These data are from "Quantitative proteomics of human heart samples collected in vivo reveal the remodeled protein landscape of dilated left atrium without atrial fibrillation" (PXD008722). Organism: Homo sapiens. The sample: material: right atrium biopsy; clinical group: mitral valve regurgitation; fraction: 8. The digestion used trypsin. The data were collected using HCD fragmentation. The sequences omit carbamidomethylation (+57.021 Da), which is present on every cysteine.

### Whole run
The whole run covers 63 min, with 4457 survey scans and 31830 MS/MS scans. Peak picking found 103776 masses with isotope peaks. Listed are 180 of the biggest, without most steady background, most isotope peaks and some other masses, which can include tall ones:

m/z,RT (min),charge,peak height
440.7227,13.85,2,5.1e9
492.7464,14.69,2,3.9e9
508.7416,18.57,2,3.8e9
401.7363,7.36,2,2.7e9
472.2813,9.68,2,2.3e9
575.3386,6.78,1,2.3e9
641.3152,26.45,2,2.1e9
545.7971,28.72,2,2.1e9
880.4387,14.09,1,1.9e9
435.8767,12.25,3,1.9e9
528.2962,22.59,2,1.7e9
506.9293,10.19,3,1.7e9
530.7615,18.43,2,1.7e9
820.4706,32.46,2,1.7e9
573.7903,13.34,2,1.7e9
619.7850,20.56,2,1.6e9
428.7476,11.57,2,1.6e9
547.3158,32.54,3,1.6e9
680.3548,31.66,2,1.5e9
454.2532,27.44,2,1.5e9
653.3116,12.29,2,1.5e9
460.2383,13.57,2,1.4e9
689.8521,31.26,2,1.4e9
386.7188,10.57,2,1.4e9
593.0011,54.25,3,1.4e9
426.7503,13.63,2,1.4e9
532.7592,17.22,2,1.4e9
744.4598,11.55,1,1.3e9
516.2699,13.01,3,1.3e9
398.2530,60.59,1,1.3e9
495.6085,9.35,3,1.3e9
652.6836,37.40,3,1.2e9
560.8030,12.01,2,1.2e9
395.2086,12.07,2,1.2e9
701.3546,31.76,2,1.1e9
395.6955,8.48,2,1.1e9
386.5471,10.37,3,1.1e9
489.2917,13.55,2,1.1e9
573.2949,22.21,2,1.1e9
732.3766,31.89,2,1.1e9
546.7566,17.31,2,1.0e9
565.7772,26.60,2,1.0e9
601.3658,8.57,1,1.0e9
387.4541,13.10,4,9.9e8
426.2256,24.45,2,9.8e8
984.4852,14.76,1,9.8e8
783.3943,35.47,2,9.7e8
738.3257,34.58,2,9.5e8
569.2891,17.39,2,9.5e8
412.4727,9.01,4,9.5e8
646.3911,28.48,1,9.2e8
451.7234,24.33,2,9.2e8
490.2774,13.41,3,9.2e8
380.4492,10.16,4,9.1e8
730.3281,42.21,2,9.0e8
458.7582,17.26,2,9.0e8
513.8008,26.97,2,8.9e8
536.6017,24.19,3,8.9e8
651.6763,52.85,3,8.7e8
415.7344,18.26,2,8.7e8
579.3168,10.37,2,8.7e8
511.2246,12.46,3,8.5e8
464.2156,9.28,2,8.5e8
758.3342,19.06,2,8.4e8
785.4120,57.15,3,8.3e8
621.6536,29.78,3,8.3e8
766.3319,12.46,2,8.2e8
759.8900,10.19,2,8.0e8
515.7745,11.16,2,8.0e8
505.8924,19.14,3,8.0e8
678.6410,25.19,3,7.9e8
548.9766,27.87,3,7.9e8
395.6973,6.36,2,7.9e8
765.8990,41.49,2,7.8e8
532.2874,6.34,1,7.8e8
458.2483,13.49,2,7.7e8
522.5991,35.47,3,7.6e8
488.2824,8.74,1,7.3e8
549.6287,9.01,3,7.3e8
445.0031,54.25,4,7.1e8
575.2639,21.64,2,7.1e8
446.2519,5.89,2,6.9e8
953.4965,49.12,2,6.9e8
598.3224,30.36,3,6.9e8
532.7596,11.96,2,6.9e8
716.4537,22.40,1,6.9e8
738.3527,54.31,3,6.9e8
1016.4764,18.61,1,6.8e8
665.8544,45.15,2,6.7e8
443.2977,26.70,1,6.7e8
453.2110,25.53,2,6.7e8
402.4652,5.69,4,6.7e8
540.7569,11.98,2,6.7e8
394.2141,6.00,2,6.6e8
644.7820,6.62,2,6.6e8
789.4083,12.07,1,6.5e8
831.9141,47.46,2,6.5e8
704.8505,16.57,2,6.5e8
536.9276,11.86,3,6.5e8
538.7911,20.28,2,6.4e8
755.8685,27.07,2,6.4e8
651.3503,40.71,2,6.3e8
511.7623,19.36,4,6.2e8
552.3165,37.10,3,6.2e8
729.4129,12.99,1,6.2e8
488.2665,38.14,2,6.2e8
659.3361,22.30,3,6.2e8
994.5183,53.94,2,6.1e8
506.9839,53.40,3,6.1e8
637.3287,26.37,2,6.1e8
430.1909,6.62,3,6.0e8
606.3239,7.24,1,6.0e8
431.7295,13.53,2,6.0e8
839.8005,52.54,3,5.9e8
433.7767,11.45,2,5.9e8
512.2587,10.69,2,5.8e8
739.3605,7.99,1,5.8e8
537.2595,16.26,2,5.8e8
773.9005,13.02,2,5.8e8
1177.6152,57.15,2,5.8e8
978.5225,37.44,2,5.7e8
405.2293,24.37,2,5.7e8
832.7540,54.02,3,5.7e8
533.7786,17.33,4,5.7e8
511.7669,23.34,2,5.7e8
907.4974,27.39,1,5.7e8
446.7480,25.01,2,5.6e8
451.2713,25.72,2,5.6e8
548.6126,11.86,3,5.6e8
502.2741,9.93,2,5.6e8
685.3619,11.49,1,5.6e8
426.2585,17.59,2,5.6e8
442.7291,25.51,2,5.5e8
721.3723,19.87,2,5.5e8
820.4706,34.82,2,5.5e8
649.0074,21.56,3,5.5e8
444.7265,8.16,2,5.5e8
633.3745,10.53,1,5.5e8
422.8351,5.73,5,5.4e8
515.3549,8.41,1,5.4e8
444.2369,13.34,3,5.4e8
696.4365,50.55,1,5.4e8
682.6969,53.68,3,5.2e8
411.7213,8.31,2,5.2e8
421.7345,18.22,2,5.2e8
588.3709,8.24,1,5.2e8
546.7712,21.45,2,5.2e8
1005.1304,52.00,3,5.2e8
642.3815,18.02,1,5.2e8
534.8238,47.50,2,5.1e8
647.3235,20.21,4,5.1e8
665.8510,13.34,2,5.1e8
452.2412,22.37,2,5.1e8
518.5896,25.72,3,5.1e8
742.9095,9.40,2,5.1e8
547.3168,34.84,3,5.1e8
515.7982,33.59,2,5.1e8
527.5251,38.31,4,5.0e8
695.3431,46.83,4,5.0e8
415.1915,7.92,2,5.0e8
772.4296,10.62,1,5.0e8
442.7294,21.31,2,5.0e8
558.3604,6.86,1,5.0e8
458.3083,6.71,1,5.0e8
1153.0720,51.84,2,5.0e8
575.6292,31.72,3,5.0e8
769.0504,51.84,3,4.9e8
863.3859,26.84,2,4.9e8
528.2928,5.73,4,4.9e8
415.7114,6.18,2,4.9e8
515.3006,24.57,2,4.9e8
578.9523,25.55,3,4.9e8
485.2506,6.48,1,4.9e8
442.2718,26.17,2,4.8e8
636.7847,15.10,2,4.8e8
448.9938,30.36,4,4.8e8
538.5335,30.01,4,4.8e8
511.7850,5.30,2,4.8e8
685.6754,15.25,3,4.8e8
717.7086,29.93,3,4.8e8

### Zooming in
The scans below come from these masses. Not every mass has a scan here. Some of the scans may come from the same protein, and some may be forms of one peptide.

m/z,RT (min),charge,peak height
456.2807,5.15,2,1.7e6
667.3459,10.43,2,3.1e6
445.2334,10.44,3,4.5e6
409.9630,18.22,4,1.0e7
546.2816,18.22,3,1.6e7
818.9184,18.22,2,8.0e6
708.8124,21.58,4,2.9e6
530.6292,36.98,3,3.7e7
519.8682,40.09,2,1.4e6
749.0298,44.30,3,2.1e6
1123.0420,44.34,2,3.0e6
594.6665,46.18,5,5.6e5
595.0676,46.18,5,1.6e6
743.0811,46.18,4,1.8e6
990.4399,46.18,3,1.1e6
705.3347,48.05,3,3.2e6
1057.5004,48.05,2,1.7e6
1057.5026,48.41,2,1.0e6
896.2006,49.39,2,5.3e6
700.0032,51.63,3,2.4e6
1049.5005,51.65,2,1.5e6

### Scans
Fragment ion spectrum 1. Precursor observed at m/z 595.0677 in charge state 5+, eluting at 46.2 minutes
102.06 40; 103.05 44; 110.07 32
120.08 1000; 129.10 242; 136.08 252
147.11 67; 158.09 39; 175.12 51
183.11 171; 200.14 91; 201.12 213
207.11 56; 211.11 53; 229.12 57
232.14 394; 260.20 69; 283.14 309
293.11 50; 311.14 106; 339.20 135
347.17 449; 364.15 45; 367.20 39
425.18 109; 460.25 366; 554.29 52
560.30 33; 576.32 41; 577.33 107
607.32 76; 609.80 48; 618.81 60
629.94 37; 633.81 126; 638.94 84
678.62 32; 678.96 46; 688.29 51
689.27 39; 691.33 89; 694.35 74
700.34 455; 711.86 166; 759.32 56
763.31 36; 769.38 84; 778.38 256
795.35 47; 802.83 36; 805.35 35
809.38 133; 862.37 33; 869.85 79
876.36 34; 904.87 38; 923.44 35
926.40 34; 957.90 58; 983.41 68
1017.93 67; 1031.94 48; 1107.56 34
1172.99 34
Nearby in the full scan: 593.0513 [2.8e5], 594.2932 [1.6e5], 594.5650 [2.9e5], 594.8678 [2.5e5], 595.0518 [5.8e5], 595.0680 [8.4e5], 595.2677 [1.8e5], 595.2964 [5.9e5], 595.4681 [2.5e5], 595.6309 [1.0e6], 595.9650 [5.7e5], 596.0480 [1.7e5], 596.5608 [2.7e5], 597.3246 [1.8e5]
Ion assignments: imm(E) 102.06, imm(H) 110.07, imm(F) 120.08, imm(Y) 136.08, y1-NH3 158.09, y1 175.12, int LD-CO 201.12, int LD 229.12, y2 232.14, a2 283.14, b2 311.14, y3 347.17, b3 425.18, y4 460.25, y5 607.32, b16^3 638.94, y6 694.35, b19^3 759.32, b14-NH3^2 805.35, y7 809.38, b16^2 957.90, b20-H2O^2 1172.99
Best hit: FYNIGDQRGHGEDHCQFVDSFLDGR picked at isotope +2
Estimated confidence: fairly high
From: Target of Nesh-SH3 (ABI3BP, Q7Z7G0)

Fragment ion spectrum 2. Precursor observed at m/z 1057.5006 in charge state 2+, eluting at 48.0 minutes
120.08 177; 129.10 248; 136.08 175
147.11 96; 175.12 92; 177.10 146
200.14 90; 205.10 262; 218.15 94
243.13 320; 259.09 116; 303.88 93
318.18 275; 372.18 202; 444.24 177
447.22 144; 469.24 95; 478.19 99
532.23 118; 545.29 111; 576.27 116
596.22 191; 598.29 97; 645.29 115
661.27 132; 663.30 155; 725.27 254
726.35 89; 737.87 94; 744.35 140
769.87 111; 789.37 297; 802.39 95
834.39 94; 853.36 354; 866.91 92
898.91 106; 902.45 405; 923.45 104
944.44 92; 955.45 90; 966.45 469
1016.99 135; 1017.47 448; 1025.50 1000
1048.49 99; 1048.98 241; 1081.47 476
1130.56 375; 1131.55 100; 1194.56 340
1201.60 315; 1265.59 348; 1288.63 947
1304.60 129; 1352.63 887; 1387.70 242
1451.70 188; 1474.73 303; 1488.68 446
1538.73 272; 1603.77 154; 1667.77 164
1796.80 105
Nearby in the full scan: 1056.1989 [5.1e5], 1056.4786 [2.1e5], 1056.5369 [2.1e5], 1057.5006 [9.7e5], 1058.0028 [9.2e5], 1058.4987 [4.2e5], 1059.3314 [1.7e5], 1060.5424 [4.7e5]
Ion assignments: imm(F) 120.08, y1 175.12, a2 177.10, b2 205.10, int LE 243.13, int EE 259.09, b3 318.18, int LEE 372.18, b4 447.22, y4-CH4SO 532.23, b5 576.27, y4 596.22, b6-H2O 645.29, y5-CH4SO 661.27, b6 663.30, y5 725.27, y12^2 726.35, y13-CH4SO^2 737.87, b7-H2O 744.35, y13^2 769.87, y6-CH4SO 789.37, y14-CH4SO^2 802.39, y14^2 834.39, y6 853.36, y15-CH4SO^2 866.91, y15^2 898.91, y7-CH4SO 902.45, y16-CH4SO^2 923.45, y16^2 955.45, y7 966.45, y8-CH4SO 1017.47, precursor-CH4SO^2 1025.50, precursor-H2O^2 1048.49, precursor-NH3^2 1048.98, y8 1081.47, y9-CH4SO 1130.56, y9 1194.56, y10-CH4SO 1201.60, y10 1265.59, y11-CH4SO 1288.63, y11 1352.63, y12-CH4SO 1387.70, y12 1451.70, y13-CH4SO 1474.73, y13 1538.73, y14-CH4SO 1603.77, y14 1667.77, y15 1796.80
Best hit: GFLEESVSALDIKENCM(+15.99)R
Estimated confidence: high
From: Collagen alpha-6(VI) chain (COL6A6, A6NMZ7)

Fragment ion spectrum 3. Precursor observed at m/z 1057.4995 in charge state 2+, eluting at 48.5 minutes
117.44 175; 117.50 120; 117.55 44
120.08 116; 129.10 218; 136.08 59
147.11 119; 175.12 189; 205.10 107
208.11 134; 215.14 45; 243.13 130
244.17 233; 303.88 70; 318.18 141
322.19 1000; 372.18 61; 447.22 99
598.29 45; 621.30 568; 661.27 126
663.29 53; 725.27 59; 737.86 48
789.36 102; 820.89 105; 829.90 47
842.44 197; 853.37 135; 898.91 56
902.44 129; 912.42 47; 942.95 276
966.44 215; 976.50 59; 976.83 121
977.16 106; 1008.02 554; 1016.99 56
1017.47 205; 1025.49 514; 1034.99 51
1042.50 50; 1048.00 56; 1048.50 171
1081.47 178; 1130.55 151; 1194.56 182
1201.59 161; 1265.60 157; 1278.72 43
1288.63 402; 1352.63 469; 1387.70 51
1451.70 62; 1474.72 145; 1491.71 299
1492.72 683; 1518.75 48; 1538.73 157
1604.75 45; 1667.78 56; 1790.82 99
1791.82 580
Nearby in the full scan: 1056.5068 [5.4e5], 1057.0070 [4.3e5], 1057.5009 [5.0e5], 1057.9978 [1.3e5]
The same precursor as scan 2. Shared peaks include that scan's y8, y9, y10, y11, y12, y13, y14 and y15^2.
Ion assignments: imm(F) 120.08, y1 175.12, b2 205.10, b3 318.18, int LEE 372.18, b4 447.22, y5-CH4SO 661.27, b6 663.29, y5 725.27, y6-CH4SO 789.36, y6 853.37, y15^2 898.91, y7-CH4SO 902.44, y7 966.44, y8-CH4SO 1017.47, precursor-CH4SO^2 1025.49, precursor-H2O^2 1048.50, y8 1081.47, y9-CH4SO 1130.55, y9 1194.56, y10-CH4SO 1201.59, y10 1265.60, y11-CH4SO 1288.63, y11 1352.63, y12-CH4SO 1387.70, y12 1451.70, y13-CH4SO 1474.72, b14 1518.75, y13 1538.73, y14 1667.78
Best hit: GFLEESVSALDIKENCM(+15.99)R
Estimated confidence: high
From: Collagen alpha-6(VI) chain (COL6A6, A6NMZ7)

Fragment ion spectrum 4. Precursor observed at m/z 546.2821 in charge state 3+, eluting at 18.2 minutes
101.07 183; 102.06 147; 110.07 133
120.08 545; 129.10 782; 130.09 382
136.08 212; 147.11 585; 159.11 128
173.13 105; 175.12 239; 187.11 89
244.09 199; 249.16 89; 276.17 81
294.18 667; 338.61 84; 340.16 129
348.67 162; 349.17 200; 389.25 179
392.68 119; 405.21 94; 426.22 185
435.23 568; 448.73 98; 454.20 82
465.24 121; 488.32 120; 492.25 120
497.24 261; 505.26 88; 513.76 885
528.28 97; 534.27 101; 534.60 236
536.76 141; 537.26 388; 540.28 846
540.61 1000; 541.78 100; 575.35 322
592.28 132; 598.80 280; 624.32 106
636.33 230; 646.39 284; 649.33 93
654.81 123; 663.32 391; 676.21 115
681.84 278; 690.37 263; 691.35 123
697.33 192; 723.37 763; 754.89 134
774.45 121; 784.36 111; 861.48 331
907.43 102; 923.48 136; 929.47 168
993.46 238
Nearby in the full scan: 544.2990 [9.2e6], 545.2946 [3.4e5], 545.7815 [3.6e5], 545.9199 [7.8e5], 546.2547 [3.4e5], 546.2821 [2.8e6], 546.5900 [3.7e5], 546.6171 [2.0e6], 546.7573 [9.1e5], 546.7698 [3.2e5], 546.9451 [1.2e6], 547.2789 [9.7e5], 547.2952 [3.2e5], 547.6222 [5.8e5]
Ion assignments: a1 101.07, imm(E) 102.06, imm(F) 120.08, y1-H2O 129.10, y1-NH3 130.09, y1 147.11, int SV-CO 159.11, int SV 187.11, int NE 244.09, y2-H2O 276.17, y2 294.18, b6-H2O^2 348.67, b6-NH3^2 349.17, b7-NH3^2 392.68, y3-H2O 405.21, b8-H2O^2 448.73, b4-NH3 454.20, b9-H2O^2 492.25, y4 537.26, precursor-H2O^3 540.28, precursor-NH3^3 540.61, b10-H2O^2 541.78, b11-H2O^2 598.80, y5 636.33, b12-H2O^2 663.32, y12^2 690.37, b6-NH3 697.33, y6 723.37, y13^2 754.89, b7-NH3 784.36, y8 923.48
Best hit: QEGRKDSLSVNEFK
Estimated confidence: high
From: Protein S100-A13 (S100A13, Q99584)

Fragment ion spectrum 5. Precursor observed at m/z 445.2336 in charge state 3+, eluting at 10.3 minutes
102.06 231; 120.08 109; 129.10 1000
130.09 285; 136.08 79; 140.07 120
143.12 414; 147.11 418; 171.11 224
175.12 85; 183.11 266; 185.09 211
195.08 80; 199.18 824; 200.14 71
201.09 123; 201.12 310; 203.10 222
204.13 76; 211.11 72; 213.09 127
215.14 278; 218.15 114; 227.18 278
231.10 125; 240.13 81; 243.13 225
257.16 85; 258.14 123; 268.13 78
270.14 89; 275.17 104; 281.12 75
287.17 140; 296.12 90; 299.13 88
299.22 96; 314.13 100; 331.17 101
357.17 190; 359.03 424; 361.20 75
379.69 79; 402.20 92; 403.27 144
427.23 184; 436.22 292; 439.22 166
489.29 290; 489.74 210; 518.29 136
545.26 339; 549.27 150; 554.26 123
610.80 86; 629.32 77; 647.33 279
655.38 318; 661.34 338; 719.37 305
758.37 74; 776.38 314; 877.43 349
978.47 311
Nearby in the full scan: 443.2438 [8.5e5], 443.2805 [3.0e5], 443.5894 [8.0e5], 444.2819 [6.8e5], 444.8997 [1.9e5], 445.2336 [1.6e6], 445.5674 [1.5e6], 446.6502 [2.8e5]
Ion assignments: imm(E) 102.06, y1-H2O 129.10, y1-NH3 130.09, y1 147.11, a2 199.18, b2 227.18, y2-H2O 257.16, y2-NH3 258.14, y2 275.17, y6-H2O^2 379.69, y3 403.27, y7^2 439.22, y8^2 489.74, y4 518.29, y9-H2O^2 545.26, y9^2 554.26, y10^2 610.80, y5-H2O 629.32, y5 647.33, y6-H2O 758.37, y6 776.38, y7 877.43, y8 978.47
Best hit: LLETTEEDKQK
Estimated confidence: high
From: tRNA methyltransferase 10 homolog C (TRMT10C, Q7L0Y3)

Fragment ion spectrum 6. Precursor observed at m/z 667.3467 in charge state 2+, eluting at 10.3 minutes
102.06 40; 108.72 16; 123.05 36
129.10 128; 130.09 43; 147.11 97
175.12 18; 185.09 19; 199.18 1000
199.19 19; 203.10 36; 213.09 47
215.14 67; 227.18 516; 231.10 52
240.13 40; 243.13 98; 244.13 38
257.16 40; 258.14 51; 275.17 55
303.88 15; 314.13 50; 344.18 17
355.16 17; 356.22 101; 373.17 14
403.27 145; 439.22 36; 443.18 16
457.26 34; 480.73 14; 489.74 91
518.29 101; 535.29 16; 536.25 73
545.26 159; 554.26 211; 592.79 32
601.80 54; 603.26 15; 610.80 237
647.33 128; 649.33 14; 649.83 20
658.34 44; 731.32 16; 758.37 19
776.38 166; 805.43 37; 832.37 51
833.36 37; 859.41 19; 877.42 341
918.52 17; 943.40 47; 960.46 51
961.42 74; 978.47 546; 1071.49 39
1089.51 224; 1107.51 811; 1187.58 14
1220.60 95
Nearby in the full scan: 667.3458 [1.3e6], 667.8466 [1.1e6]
Same neutral mass as scan 5, in a different charge state and at about the same time. Shared peaks include that scan's y5, y6, y7, y7^2, y8, y8^2, y9^2 and y10^2.
Ion assignments: imm(E) 102.06, y1-H2O 129.10, y1-NH3 130.09, y1 147.11, int TT-H2O 185.09, a2 199.18, int TT 203.10, int ET-H2O 213.09, int LE-CO 215.14, b2 227.18, int ET 231.10, int LE 243.13, int DK 244.13, y2-H2O 257.16, y2-NH3 258.14, y2 275.17, int LET 344.18, int EDK-H2O 355.16, b3 356.22, int EDK 373.17, y3 403.27, y7^2 439.22, b4 457.26, y8-H2O^2 480.73, y8^2 489.74, y4 518.29, y9-H2O^2 545.26, y9^2 554.26, y10-H2O^2 601.80, y10^2 610.80, y5 647.33, precursor-H2O^2 658.34, y6-H2O 758.37, y6 776.38, y7-H2O 859.41, y7 877.42, y8-H2O 960.46, y8 978.47, y9-H2O 1089.51, y9 1107.51, b10 1187.58, y10 1220.60
Best hit: LLETTEEDKQK
Estimated confidence: high
From: tRNA methyltransferase 10 homolog C (TRMT10C, Q7L0Y3)

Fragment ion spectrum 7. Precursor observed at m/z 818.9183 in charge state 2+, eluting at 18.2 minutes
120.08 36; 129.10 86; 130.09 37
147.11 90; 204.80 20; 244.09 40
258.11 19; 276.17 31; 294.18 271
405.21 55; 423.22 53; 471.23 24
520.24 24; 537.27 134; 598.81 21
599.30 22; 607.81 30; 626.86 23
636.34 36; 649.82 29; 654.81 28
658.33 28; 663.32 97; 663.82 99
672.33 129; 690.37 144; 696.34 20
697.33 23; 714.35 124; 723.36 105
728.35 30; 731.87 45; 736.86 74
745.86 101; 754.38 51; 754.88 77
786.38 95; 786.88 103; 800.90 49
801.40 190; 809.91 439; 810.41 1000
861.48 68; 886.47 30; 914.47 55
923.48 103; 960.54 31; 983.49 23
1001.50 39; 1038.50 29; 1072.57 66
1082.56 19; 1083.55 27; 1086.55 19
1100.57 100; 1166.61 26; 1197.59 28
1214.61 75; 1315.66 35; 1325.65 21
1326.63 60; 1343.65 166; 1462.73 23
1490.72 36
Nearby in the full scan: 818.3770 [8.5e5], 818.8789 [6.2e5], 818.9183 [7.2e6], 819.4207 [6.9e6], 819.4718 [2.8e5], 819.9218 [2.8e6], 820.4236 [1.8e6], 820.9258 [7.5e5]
The same neutral mass as scan 4, in a different charge state and at about the same time. Shared peaks include scan 4's y1, y2, y4, y5, y6, y8 and y12^2.
Ion assignments: imm(F) 120.08, y1-H2O 129.10, y1-NH3 130.09, y1 147.11, int NE 244.09, b2 258.11, y2-H2O 276.17, y2 294.18, y3-H2O 405.21, y3 423.22, b4 471.23, y4-NH3 520.24, y4 537.27, b11-H2O^2 598.81, b11-NH3^2 599.30, b11^2 607.81, y5 636.34, b12-H2O^2 663.32, b12-NH3^2 663.82, b12^2 672.33, y12^2 690.37, b6-H2O 696.34, b6-NH3 697.33, b6 714.35, y6 723.36, b13-H2O^2 736.86, b13^2 745.86, precursor-H2O^2 809.91, precursor-NH3^2 810.41, a8 886.47, b8 914.47, y8 923.48, b9-H2O 983.49, b9 1001.50, y9 1038.50, a10 1072.57, b10-H2O 1082.56, b10-NH3 1083.55, b10 1100.57, y10 1166.61, b11-NH3 1197.59, b11 1214.61, a12 1315.66, b12-H2O 1325.65, b12-NH3 1326.63, b12 1343.65, a13 1462.73, b13 1490.72
Best hit: QEGRKDSLSVNEFK
Estimated confidence: high
From: Protein S100-A13 (S100A13, Q99584)

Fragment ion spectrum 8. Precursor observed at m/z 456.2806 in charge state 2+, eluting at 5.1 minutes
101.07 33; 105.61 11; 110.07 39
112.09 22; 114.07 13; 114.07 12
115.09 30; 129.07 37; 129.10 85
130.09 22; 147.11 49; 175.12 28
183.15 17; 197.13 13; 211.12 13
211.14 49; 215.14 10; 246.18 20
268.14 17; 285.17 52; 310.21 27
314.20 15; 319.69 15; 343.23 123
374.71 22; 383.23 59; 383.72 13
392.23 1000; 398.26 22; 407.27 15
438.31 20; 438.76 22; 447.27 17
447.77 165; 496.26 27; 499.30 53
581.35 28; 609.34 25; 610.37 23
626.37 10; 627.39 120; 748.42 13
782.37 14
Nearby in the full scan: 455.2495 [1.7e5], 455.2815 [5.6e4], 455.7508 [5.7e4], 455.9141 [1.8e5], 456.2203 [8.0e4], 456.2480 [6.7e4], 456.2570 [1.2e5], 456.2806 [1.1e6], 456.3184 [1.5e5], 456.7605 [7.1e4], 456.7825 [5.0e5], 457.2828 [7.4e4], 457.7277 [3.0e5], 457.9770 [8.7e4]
Ion assignments: a2 101.07, imm(R-NH3) 112.09, b2 129.07, y1-H2O 129.10, y1-NH3 130.09, y1 147.11, b3-NH3 268.14, b3 285.17, y5^2 314.20, b7-NH3^2 374.71, b7^2 383.23, precursor-H2O^2 447.27, precursor-NH3^2 447.77, b5 496.26, a6 581.35, b6 609.34, y5-NH3 610.37, y5 627.39, b7-NH3 748.42
Best hit: GARPNIRK
Estimated confidence: high
From: Collagen alpha-6(VI) chain (COL6A6, A6NMZ7)

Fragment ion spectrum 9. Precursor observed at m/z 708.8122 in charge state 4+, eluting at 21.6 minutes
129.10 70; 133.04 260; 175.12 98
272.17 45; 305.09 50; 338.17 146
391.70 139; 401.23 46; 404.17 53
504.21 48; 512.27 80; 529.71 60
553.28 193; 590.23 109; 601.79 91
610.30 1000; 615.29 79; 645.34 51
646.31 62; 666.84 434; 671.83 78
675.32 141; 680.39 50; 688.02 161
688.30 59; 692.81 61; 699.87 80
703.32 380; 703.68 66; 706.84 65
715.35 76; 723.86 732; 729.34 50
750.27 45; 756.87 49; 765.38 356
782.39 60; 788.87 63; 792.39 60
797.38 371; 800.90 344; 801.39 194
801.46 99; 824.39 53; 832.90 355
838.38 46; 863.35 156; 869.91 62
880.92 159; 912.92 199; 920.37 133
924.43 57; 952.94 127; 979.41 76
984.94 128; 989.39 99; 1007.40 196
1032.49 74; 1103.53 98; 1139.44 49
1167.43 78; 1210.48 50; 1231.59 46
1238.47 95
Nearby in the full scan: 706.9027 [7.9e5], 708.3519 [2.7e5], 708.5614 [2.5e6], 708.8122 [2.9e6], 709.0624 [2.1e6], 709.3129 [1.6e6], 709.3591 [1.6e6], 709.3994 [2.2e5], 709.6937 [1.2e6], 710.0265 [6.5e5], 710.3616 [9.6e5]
Ion assignments: imm(C(cam)) 133.04, y1 175.12, int CGS 305.09, b3 404.17, b9^2 504.21, y10^2 553.28, b5 590.23, y11-NH3^2 601.79, y11^2 610.30, y5-NH3 646.31, y12^2 666.84, a6 675.32, b6 703.32, y13-NH3^2 715.35, y13^2 723.86, b13^2 750.27, y14-CH4SO^2 765.38, y14-NH3^2 788.87, y14^2 797.38, y15-CH4SO^2 800.90, y15-NH3^2 824.39, y15^2 832.90, b7 863.35, y16-CH4SO^2 880.92, y16^2 912.92, b8 920.37, y18-CH4SO^2 952.94, a9 979.41, y18^2 984.94, b9-H2O 989.39, b9 1007.40, a10 1139.44, b10 1167.43, a11 1210.48, b11 1238.47
Best hit: SCREGICGSCAM(+15.99)NINGGNTLACTRR picked at isotope +1
Estimated confidence: high
From: Succinate dehydrogenase [ubiquinone] iron-sulfur subunit, mitochondrial (SDHB, P21912)

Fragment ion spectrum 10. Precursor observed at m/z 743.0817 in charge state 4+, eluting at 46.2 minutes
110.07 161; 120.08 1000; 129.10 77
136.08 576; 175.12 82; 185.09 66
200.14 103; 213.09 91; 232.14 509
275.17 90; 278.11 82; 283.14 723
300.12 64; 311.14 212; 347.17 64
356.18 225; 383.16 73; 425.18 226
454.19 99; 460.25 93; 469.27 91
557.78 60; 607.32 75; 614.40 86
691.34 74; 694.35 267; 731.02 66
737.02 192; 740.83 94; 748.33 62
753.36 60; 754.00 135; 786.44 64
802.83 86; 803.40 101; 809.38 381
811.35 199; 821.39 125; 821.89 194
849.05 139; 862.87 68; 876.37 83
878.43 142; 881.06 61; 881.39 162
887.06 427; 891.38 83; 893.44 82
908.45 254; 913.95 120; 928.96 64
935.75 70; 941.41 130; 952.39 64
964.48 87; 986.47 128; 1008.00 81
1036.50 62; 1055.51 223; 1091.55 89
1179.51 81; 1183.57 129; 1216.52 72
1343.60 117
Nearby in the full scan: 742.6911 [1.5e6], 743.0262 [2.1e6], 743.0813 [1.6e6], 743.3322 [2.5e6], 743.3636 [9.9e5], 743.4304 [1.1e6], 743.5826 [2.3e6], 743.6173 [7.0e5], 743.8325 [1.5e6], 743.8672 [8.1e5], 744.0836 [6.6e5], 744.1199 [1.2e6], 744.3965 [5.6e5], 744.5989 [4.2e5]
Ion assignments: imm(H) 110.07, imm(F) 120.08, imm(Y) 136.08, y1 175.12, y2 232.14, int YN 278.11, a2 283.14, b2 311.14, y3 347.17, b3 425.18, y4 460.25, y5 607.32, y6 694.35, y12^2 740.83, y19^3 754.00, y7 809.38, y21^3 811.35, y22^3 849.05, y14^2 862.87, y23^3 887.06, y15^2 891.38, y8 908.45, y24^3 941.41, y9 1055.51, y20-NH3^2 1179.51, y10 1183.57, y21^2 1216.52, y11 1343.60
Best hit: FYNIGDQRGHGEDHCQFVDSFLDGR
Estimated confidence: high
From: Target of Nesh-SH3 (ABI3BP, Q7Z7G0)

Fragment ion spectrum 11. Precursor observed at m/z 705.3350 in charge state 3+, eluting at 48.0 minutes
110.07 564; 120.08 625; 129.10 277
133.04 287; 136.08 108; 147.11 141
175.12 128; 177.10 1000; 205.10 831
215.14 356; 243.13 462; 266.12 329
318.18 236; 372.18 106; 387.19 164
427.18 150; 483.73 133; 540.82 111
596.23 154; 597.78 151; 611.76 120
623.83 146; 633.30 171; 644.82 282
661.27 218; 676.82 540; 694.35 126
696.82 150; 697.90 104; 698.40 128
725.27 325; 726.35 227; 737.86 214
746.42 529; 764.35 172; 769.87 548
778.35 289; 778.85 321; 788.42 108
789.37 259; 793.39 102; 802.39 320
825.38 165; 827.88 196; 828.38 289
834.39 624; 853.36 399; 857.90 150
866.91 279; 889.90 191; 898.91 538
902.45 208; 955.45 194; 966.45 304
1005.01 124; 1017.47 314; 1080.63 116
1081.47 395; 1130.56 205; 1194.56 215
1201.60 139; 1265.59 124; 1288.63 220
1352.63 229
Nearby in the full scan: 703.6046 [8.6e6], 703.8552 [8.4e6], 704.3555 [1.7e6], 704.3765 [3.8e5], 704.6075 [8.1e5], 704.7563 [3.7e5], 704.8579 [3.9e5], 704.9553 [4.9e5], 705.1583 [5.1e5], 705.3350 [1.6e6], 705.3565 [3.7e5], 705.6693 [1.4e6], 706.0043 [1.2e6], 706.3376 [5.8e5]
The same neutral mass as scan 3, in a different charge state and at about the same time. Recurring here: that scan's y5, y6, y7, y8, y9, y10, y11 and y15^2.
Ion assignments: imm(F) 120.08, imm(C(cam)) 133.04, y1 175.12, a2 177.10, b2 205.10, int LE-CO 215.14, int LE 243.13, b3 318.18, int LEE 372.18, int SALD 387.19, y6^2 427.18, y7^2 483.73, y4 596.23, y9^2 597.78, y10^2 633.30, y11-CH4SO^2 644.82, y5-CH4SO 661.27, y11^2 676.82, y12-CH4SO^2 694.35, y5 725.27, y12^2 726.35, y13^2 769.87, y6-CH4SO 789.37, y14-CH4SO^2 802.39, y14-H2O^2 825.38, y14^2 834.39, y6 853.36, y15-CH4SO^2 866.91, y15-H2O^2 889.90, y15^2 898.91, y7-CH4SO 902.45, y16^2 955.45, y7 966.45, y8-CH4SO 1017.47, y8 1081.47, y9-CH4SO 1130.56, y9 1194.56, y10-CH4SO 1201.60, y10 1265.59, y11-CH4SO 1288.63, y11 1352.63
Best hit: GFLEESVSALDIKENCM(+15.99)R
Estimated confidence: high
From: Collagen alpha-6(VI) chain (COL6A6, A6NMZ7)

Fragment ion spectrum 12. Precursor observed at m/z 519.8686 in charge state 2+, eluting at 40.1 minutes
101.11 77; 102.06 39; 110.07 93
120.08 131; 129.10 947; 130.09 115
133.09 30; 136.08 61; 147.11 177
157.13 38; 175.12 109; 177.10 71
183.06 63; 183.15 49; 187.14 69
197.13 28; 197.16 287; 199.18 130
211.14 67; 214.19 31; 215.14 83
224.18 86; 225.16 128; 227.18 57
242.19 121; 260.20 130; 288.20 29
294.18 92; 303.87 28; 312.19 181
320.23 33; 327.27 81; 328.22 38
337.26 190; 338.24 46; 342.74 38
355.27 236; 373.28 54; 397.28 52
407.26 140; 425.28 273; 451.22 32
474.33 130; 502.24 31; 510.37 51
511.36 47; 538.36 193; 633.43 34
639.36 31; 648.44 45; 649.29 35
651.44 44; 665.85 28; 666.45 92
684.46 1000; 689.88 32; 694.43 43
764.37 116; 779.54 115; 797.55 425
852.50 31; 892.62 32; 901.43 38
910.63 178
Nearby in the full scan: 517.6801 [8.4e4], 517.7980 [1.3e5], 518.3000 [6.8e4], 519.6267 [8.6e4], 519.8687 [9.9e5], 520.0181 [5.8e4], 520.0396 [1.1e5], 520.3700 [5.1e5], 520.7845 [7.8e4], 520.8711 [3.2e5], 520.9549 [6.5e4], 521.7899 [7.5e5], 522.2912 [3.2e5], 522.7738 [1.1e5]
Ion assignments: a1 101.11, y1-H2O 129.10, y1-NH3 130.09, y1 147.11, int IP-CO 183.15, int IT-CO 187.14, int IT-H2O 197.13, int LI-CO 199.18, int IP 211.14, a2 214.19, int IT 215.14, b2-H2O 224.18, b2-NH3 225.16, int LI 227.18, b2 242.19, y2 260.20, int PIT-H2O 294.18, int PIT 312.19, a3 327.27, int ITI 328.22, b3-H2O 337.26, b3-NH3 338.24, y6^2 342.74, b3 355.27, y3 373.28, int IPIT 425.28, y4 474.33, precursor-NH3^2 511.36, int PITII 538.36, b6-H2O 648.44, b6 666.45, y6 684.46, b7 779.54, y7 797.55, b8 892.62, y8 910.63
Best hit: KLIPITIIK
Estimated confidence: high
From: Target of Nesh-SH3 (ABI3BP, Q7Z7G0)

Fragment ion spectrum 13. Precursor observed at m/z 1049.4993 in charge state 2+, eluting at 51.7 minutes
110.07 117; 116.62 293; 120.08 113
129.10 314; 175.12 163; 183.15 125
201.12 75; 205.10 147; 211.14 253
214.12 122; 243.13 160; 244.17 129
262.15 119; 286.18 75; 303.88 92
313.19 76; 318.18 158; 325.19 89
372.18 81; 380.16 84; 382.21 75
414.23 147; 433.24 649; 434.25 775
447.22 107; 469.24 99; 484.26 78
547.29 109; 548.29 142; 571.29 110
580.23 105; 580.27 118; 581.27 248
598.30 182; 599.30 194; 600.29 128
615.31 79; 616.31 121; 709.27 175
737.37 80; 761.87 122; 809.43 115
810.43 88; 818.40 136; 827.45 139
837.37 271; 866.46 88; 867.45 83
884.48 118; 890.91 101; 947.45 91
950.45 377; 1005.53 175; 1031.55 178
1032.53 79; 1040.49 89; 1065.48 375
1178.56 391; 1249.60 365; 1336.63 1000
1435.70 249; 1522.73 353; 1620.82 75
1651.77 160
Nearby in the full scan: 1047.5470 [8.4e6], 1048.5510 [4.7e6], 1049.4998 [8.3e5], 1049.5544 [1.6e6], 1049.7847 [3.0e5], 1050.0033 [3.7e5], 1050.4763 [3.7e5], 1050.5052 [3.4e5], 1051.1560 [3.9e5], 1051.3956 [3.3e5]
Against scan 11, this peptide measures about 16.00 Da lighter. Shared peaks include scan 11's b2, b3 and y1. Moved by the same mass: that scan's y4 to 580.23, y5 to 709.27, y6 to 837.37, y7 to 950.45, y8 to 1065.48.
Ion assignments: imm(F) 120.08, y1 175.12, b2 205.10, int LE 243.13, b3 318.18, int LEE 372.18, b4 447.22, y4 580.23, y9-NH3^2 581.27, y5 709.27, y13^2 761.87, y6 837.37, y15^2 890.91, y16^2 947.45, y7 950.45, precursor-H2O^2 1040.49, y8 1065.48, y9 1178.56, y10 1249.60, y11 1336.63, y12 1435.70, y13 1522.73, y14 1651.77
Best hit: GFLEESVSALDIKENCMR
Estimated confidence: high
From: Collagen alpha-6(VI) chain (COL6A6, A6NMZ7)

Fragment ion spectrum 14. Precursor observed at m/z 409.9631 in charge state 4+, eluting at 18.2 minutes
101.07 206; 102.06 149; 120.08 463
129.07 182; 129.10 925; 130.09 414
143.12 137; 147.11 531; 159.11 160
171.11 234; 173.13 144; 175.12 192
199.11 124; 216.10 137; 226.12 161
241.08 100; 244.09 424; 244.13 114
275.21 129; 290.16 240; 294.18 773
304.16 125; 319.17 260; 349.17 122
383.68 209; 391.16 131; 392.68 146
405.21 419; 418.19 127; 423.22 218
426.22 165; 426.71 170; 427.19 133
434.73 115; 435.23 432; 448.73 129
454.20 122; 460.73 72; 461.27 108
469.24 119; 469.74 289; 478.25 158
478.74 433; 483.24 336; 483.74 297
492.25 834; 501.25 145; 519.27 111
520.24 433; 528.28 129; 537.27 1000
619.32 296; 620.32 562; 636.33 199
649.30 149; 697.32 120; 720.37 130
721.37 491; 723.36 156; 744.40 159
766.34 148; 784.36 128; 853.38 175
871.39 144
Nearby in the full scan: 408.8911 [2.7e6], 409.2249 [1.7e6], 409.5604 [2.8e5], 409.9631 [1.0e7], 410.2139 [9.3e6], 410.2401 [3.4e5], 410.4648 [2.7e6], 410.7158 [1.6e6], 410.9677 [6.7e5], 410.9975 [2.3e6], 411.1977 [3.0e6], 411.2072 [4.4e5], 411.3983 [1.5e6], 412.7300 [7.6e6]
The same neutral mass as scan 4, at another charge and at about the same time. Shared peaks include scan 4's y1, y2, y4, y5 and y6.
Ion assignments: a1 101.07, imm(E) 102.06, imm(F) 120.08, y1-H2O 129.10, y1-NH3 130.09, y1 147.11, int NE-CO 216.10, b2-NH3 241.08, int NE 244.09, int KD 244.13, y2 294.18, b6-NH3^2 349.17, int NEF 391.16, b7-NH3^2 392.68, y3-H2O 405.21, y3 423.22, b8-H2O^2 448.73, b4-NH3 454.20, b9-H2O^2 492.25, b9^2 501.25, y4-NH3 520.24, y4 537.27, y5 636.33, b6-NH3 697.32, y6 723.36, b7-NH3 784.36
Best hit: QEGRKDSLSVNEFK
Estimated confidence: fairly high
From: Protein S100-A13 (S100A13, Q99584)

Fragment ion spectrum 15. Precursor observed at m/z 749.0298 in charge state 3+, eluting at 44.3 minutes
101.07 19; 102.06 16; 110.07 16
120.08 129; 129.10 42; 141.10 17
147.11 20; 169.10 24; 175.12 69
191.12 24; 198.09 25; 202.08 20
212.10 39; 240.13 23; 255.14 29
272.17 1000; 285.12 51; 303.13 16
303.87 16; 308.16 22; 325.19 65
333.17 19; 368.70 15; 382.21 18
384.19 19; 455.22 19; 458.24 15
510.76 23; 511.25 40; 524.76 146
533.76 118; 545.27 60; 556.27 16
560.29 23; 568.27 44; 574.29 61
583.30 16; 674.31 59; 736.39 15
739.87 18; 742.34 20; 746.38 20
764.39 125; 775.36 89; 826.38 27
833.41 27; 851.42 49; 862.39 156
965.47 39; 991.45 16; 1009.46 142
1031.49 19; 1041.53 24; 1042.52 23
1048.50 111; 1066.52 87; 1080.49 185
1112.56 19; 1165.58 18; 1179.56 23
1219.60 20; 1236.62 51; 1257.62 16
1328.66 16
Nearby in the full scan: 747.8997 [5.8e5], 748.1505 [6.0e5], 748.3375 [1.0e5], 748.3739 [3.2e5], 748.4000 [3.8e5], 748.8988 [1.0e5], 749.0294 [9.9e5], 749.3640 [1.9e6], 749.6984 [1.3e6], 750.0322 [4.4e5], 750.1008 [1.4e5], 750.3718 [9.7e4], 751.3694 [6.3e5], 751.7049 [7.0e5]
Ion assignments: imm(E) 102.06, imm(F) 120.08, y1 175.12, int SN 202.08, b2 212.10, y2-NH3 255.14, y2 272.17, int SNT-H2O 285.12, int SNT 303.13, b3-NH3 308.16, b3 325.19, b4 382.21, y4 458.24, b5 511.25, y5 545.27, b6 568.27, y6 674.31, a8 736.39, b8-H2O 746.38, b8 764.39, y7 775.36, b9-H2O 833.41, b9 851.42, y8 862.39, b10 965.47, y9-H2O 991.45, y9 1009.46, b11-H2O 1048.50, b11 1066.52, y10 1080.49, b12 1165.58, y11 1179.56, b13-NH3 1219.60, b13 1236.62
Best hit: NPLGEGPVSNTVAFSTESADPR
Estimated confidence: fairly high
From: Target of Nesh-SH3 (ABI3BP, Q7Z7G0)

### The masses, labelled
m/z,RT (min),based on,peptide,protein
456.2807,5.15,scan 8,GARPNIRK,COL6A6
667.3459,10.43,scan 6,LLETTEEDKQK,TRMT10C
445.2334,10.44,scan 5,LLETTEEDKQK,TRMT10C
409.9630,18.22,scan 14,QEGRKDSLSVNEFK,S100A13
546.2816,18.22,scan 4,QEGRKDSLSVNEFK,S100A13
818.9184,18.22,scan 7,QEGRKDSLSVNEFK,S100A13
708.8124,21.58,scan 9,SCREGICGSCAM(+15.99)NINGGNTLACTRR picked at isotope +1,SDHB
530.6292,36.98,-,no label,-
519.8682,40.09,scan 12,KLIPITIIK,ABI3BP
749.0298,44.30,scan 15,NPLGEGPVSNTVAFSTESADPR,ABI3BP
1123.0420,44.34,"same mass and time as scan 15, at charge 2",NPLGEGPVSNTVAFSTESADPR,ABI3BP
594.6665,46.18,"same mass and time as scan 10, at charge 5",FYNIGDQRGHGEDHCQFVDSFLDGR,ABI3BP
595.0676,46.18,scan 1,FYNIGDQRGHGEDHCQFVDSFLDGR picked at isotope +2,ABI3BP
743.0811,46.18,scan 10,FYNIGDQRGHGEDHCQFVDSFLDGR,ABI3BP
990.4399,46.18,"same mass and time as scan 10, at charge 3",FYNIGDQRGHGEDHCQFVDSFLDGR,ABI3BP
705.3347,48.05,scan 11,GFLEESVSALDIKENCM(+15.99)R,COL6A6
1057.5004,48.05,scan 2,GFLEESVSALDIKENCM(+15.99)R,COL6A6
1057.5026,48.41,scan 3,GFLEESVSALDIKENCM(+15.99)R,COL6A6
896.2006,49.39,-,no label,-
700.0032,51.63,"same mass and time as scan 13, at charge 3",GFLEESVSALDIKENCMR,COL6A6
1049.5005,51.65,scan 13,GFLEESVSALDIKENCMR,COL6A6

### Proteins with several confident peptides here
- Scans 1, 10, 12 and 15: 3 peptides of Target of Nesh-SH3 (ABI3BP, Q7Z7G0). These scans cover residues 239-247, 908-929 and 992-1016 of its 1068 residues.
- Scans 2, 3, 8, 11 and 13: 2 peptides of Collagen alpha-6(VI) chain (COL6A6, A6NMZ7). These scans cover residues 250-267 and 717-724 of its 2263 residues.